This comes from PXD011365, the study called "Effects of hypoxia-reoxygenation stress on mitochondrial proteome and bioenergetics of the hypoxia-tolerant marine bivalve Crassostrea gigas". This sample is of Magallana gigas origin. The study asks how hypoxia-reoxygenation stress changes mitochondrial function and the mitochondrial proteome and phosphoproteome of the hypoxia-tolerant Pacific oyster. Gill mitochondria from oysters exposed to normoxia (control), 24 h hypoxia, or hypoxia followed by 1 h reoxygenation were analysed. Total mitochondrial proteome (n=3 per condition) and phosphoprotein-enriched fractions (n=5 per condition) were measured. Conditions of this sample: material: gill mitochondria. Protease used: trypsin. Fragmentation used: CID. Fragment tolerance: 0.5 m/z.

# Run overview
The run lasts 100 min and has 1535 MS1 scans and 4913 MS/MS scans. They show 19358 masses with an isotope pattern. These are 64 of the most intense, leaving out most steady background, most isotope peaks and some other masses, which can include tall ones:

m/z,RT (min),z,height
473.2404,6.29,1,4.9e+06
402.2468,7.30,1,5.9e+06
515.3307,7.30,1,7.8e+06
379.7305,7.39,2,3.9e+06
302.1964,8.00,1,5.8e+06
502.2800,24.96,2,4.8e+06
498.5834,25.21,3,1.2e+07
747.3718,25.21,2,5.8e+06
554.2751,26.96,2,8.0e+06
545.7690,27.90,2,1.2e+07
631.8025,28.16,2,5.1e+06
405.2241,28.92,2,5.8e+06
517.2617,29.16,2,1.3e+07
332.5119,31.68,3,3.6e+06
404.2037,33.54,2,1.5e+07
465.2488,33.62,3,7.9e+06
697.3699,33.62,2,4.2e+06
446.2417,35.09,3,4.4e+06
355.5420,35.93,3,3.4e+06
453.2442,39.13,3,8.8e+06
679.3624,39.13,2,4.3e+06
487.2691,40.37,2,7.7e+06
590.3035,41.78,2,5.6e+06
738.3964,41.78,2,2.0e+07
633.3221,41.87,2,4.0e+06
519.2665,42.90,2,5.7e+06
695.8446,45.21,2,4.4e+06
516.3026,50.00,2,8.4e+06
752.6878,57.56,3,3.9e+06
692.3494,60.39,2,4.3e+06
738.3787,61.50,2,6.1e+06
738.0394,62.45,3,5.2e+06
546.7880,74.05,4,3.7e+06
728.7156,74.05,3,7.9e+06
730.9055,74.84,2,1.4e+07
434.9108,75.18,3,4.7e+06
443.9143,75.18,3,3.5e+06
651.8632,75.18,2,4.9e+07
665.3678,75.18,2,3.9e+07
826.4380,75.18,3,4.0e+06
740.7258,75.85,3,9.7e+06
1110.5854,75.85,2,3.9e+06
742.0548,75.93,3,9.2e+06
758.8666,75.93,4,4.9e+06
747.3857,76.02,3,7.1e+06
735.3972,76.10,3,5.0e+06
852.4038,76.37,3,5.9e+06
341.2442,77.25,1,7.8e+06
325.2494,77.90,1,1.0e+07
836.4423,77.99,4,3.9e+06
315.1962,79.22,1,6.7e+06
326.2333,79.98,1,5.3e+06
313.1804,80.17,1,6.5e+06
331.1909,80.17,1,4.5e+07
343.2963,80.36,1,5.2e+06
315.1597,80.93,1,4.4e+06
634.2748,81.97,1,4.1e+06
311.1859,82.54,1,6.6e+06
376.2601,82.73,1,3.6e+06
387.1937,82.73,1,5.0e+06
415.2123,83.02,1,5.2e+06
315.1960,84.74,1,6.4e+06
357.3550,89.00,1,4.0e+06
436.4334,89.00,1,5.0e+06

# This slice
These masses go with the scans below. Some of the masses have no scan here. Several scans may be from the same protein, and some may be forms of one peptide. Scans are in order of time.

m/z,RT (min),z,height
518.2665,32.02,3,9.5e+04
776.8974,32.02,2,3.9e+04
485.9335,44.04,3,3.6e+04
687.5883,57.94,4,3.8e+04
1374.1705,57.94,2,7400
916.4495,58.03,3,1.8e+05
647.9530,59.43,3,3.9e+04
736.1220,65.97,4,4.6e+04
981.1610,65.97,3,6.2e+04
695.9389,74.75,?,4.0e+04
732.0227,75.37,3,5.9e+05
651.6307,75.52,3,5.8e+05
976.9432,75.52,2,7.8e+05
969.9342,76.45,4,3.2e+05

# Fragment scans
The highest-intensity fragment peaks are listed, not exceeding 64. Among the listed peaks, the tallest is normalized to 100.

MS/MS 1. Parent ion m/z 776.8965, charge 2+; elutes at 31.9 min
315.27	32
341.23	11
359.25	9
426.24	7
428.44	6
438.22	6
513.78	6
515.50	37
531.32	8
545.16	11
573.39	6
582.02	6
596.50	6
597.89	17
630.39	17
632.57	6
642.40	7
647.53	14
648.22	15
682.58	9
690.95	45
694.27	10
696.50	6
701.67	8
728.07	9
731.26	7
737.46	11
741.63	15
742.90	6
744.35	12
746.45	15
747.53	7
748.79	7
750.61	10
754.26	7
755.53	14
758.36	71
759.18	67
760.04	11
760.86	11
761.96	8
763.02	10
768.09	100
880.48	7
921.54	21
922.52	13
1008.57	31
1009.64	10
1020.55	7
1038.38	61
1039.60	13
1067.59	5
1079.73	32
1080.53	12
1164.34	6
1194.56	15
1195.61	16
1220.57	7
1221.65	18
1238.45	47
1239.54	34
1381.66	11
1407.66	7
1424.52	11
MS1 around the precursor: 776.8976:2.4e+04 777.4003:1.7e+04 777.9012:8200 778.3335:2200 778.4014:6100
Assignments:
768.09 parent-H2O++
758.36 y(7)
1038.38 b(10)
1238.45 b(12)
690.95 y(13)++
515.50 y(5)
1239.54 b(12) iso1
1079.73 y(10)
315.27 y(3)
1008.57 y(9)
921.54 y(8)
1221.65 b(12)-NH3
630.39 y(6)
597.89 y(11)++
1194.56 y(11)
741.63 y(14)++
647.53 y(12)++
922.52 y(8) iso1
545.16 b(6)
341.23 b(4)-H2O
1009.64 y(9) iso1
359.25 b(4)
531.32 y(10)-H2O++
1020.55 b(10)-H2O
1220.57 b(12)-H2O
428.44 y(4)
Putative peptide: ATSVDASYKDSLPAK, probability 0.99

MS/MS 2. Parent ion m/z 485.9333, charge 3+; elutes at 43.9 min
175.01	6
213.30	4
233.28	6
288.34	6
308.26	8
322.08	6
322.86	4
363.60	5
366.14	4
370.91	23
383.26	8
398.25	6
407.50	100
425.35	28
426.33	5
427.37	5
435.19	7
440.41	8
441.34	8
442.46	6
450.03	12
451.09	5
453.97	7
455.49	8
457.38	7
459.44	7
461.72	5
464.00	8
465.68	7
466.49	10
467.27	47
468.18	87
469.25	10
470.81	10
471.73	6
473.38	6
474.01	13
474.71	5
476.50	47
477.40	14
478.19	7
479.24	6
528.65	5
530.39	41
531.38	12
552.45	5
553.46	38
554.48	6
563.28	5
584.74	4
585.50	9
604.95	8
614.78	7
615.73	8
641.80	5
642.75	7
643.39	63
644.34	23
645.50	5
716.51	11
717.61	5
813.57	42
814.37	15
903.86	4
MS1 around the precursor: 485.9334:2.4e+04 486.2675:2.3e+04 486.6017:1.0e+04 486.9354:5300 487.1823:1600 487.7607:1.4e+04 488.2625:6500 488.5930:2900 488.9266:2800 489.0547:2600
Assignments:
407.50 y(6)++
643.39 b(5)
813.57 y(6)
530.39 b(4)
553.46 y(4)
425.35 y(3)
370.91 b(6)++
644.34 b(5) iso1
531.38 b(4) iso1
716.51 y(5)
383.26 b(3)
464.00 y(7)++
288.34 y(2)
554.48 y(4) iso1
426.33 y(3) iso1
717.61 y(5) iso1
Putative peptide: RPEFIPYQHLR, probability 0.99

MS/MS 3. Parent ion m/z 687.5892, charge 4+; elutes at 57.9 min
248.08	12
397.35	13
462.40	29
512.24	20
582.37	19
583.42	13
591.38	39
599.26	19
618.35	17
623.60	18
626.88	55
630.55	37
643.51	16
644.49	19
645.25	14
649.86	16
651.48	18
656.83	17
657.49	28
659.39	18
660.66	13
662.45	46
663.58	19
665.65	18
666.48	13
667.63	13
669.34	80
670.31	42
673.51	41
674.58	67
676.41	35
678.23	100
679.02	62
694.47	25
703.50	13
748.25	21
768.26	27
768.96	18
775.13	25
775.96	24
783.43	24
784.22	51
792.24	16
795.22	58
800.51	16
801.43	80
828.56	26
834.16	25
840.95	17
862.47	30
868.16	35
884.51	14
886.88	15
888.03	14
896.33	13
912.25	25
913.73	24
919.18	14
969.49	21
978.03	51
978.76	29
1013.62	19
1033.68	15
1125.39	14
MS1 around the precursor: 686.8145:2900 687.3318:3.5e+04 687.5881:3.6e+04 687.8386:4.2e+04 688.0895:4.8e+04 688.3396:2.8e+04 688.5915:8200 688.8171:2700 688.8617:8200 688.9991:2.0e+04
Assignments:
626.88 y(11)++
784.22 y(14)++
978.03 b(18)++
591.38 b(5)
694.47 y(6)
913.73 b(17)++
748.25 b(14)++
792.24 b(15)++
397.35 y(7)++
248.08 y(2)
Putative peptide: YELGQESSSSLSNLSKDEVM(+15.99)TVVTK, probability 0.90

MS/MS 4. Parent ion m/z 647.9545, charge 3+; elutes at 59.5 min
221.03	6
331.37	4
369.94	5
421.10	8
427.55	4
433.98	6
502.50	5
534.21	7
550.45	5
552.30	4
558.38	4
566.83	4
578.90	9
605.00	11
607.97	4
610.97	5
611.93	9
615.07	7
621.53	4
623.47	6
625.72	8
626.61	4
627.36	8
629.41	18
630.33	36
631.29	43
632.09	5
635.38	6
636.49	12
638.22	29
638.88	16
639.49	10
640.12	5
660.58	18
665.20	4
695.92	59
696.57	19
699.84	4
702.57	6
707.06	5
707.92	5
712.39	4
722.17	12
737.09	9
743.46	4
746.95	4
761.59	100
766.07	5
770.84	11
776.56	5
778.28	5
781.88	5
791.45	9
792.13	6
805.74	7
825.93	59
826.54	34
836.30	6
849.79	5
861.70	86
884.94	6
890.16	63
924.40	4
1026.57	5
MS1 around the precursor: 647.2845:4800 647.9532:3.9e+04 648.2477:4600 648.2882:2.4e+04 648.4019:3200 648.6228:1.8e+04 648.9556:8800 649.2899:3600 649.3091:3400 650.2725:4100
Assignments:
761.59 y(12)++
861.70 y(14)++
890.16 y(15)++
695.92 y(11)++
825.93 y(13)++
660.58 y(10)++
578.90 y(9)++
421.10 b(4)
534.21 b(5)-H2O
221.03 b(2)
836.30 y(6)-NH3
550.45 y(8)++
552.30 b(5)
331.37 y(2)
Putative peptide: YGAEMAYGFVDYEDRR, probability 0.99

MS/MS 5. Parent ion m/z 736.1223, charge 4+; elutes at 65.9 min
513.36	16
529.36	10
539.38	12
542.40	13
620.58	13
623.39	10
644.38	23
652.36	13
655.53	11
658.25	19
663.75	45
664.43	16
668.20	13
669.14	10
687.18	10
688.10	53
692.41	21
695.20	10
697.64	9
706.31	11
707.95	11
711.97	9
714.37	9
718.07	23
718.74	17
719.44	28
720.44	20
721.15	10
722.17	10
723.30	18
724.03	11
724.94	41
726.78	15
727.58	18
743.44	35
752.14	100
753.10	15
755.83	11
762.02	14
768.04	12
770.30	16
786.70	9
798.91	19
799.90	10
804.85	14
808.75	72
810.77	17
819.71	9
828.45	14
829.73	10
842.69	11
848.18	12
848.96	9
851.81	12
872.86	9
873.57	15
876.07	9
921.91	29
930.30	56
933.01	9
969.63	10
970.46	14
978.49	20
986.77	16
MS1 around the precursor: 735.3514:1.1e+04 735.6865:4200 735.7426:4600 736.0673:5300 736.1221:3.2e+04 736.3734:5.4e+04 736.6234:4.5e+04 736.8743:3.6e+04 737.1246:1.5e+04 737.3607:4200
Assignments:
752.14 y(13)++
808.75 y(14)++
930.30 y(16)++
688.10 y(12)++
724.94 y(19)+++
770.30 b(7)
986.77 y(17)++
513.36 b(5)
970.46 b(9)
Putative peptide: ASIQLQEAELNEIQSETGFSHNQIVR, probability 0.90

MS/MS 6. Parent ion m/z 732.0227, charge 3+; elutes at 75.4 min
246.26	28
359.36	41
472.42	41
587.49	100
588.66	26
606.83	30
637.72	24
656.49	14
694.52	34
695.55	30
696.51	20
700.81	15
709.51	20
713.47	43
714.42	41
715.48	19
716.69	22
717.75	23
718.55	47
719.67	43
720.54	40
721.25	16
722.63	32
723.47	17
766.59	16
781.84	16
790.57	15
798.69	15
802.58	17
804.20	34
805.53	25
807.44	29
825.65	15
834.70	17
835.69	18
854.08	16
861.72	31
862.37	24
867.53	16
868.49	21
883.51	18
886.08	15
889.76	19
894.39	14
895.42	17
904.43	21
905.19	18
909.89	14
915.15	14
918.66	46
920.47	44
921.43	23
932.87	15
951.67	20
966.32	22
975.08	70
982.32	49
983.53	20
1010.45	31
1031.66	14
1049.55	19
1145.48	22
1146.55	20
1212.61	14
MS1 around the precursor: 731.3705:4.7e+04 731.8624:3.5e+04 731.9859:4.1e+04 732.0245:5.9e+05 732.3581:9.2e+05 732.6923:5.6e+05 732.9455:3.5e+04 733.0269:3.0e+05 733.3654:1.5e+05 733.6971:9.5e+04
Assignments:
587.49 y(5)
975.08 b(15)++
718.55 y(6)
918.66 b(14)++
920.47 y(8)
472.42 y(4)
359.36 y(3)
694.52 y(16)+++
1010.45 b(16)++
861.72 b(13)++
606.83 y(10)++
246.26 y(2)
588.66 y(5) iso1
805.53 y(7)
921.43 y(8) iso1
1049.55 y(9)
883.51 b(6)
802.58 y(13)++
895.42 y(14)++
1212.61 y(10)
656.49 y(11)++
Putative peptide: LKYWEYVYEDSMDLIAR, probability 0.99

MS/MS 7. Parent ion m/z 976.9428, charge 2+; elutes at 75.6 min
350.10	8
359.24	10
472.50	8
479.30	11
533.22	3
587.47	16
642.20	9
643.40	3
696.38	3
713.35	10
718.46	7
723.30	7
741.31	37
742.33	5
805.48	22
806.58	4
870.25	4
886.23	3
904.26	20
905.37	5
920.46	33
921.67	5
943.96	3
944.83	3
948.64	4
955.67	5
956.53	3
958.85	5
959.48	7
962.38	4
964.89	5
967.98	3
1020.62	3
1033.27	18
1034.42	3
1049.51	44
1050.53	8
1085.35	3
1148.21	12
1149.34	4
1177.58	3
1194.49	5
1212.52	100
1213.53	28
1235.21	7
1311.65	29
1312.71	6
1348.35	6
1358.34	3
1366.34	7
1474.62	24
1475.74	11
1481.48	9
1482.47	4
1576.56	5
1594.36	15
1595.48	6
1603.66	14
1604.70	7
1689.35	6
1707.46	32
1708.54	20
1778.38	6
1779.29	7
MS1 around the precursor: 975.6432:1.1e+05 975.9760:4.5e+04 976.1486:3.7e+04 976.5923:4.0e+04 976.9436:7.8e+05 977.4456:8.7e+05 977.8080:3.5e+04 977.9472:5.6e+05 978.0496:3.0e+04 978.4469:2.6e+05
Relative to scan 6, the neutral mass is about 241.18 Da lighter. Recurring here: that scan's y(3), y(4), y(5), y(6), y(7), y(8), y(9) and y(10). Moved by the same mass: that scan's b(6) to 642.20 (b(4) here).
Assignments:
1212.52 y(10)
1049.51 y(9)
741.31 b(5)
920.46 y(8)
1707.46 b(13)
1311.65 y(11)
1213.53 y(10) iso1
1474.62 y(12)
805.48 y(7)
904.26 b(6)
1708.54 b(13) iso1
1033.27 b(7)
587.47 y(5)
1594.36 b(12)
1603.66 y(13)
1148.21 b(8)
479.30 b(3)
1475.74 y(12) iso1
713.35 a(5)
359.24 y(3)
1481.48 b(11)
642.20 b(4)
1050.53 y(9) iso1
472.50 y(4)
350.10 b(2)
718.46 y(6)
1366.34 b(10)
1604.70 y(13) iso1
723.30 b(5)-H2O
1348.35 b(10)-H2O
1595.48 b(12) iso1
1312.71 y(11) iso1
1194.49 y(10)-H2O
1576.56 b(12)-H2O
742.33 b(5) iso1
905.37 b(6) iso1
1149.34 b(8) iso1
1482.47 b(11) iso1
806.58 y(7) iso1
1034.42 b(7) iso1
967.98 parent-H2O++
Putative peptide: YWEYVYEDSMDLIAR, probability 0.99

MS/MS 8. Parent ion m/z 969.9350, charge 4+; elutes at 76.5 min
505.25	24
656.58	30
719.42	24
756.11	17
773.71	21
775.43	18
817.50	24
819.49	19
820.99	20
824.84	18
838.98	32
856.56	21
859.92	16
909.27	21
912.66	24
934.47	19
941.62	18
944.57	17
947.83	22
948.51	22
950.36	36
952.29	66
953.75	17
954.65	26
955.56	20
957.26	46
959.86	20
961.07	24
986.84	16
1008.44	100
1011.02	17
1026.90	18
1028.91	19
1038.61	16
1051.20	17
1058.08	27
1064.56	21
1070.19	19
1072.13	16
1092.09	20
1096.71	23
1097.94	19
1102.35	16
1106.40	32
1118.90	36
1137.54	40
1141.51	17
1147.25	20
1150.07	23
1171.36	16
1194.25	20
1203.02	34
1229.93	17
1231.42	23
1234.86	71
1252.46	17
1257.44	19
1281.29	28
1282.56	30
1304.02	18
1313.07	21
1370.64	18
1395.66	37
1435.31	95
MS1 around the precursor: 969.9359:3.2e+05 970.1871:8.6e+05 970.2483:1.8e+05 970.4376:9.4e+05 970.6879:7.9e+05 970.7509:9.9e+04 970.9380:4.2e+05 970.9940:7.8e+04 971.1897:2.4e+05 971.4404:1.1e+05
Assignments:
1008.44 y(8)
1435.31 b(26)++
1137.54 y(9)
1203.02 b(22)++
1231.42 b(23)++
1313.07 b(24)++
856.56 b(16)++
1194.25 b(22)-H2O++
1370.64 b(25)++
1026.90 y(17)++
1252.46 y(10)
1072.13 b(20)-H2O++
986.84 b(18)++
Putative peptide: AGTSVGVVDMDKDWSYNFTSMLGYDEPDFTELMR, probability 0.90

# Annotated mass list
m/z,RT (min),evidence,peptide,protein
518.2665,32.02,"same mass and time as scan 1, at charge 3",ATSVDASYKDSLPAK,"Cytochrome c oxidase subunit 6A1, mitochondrial (K1QFF1)"
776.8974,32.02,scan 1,ATSVDASYKDSLPAK,"Cytochrome c oxidase subunit 6A1, mitochondrial (K1QFF1)"
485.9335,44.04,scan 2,RPEFIPYQHLR,"Cytochrome c oxidase subunit 6A1, mitochondrial (K1QFF1)"
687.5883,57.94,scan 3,YELGQESSSSLSNLSKDEVM(+15.99)TVVTK,NADH dehydrogenase [ubiquinone] 1 alpha subcomplex subunit 2 (A0A8W8LC85)
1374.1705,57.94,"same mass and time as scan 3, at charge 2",YELGQESSSSLSNLSKDEVM(+15.99)TVVTK,NADH dehydrogenase [ubiquinone] 1 alpha subcomplex subunit 2 (A0A8W8LC85)
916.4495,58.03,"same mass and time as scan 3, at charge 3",YELGQESSSSLSNLSKDEVM(+15.99)TVVTK,NADH dehydrogenase [ubiquinone] 1 alpha subcomplex subunit 2 (A0A8W8LC85)
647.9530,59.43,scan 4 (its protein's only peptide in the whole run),YGAEMAYGFVDYEDRR,"Splicing factor, arginine/serine-rich 6 (K1PDF8) (rests on one peptide)"
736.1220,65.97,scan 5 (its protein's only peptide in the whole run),ASIQLQEAELNEIQSETGFSHNQIVR,EF-hand domain-containing protein (A0A8W8IEN9) (rests on one peptide)
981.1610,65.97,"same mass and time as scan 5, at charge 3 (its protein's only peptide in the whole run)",ASIQLQEAELNEIQSETGFSHNQIVR,EF-hand domain-containing protein (A0A8W8IEN9) (rests on one peptide)
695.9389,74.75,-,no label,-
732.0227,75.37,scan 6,LKYWEYVYEDSMDLIAR,Citrate synthase (A0A8W8MWR9)
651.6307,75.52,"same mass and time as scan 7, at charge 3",YWEYVYEDSMDLIAR,Citrate synthase (A0A8W8MWR9)
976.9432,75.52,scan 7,YWEYVYEDSMDLIAR,Citrate synthase (A0A8W8MWR9)
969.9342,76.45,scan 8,AGTSVGVVDMDKDWSYNFTSMLGYDEPDFTELMR,Citrate synthase (A0A8W8MWR9)

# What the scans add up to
- Scans 1 and 2: 2 peptides of Cytochrome c oxidase subunit 6A1, mitochondrial (CGI_10008574, K1QFF1, Magallana gigas). These scans cover residues 20-34 and 73-83 of its 130 residues.
- Scans 6, 7 and 8: 3 peptides of Citrate synthase (A0A8W8MWR9, Magallana gigas). These scans cover residues 194-210 and 225-258 of its 479 residues.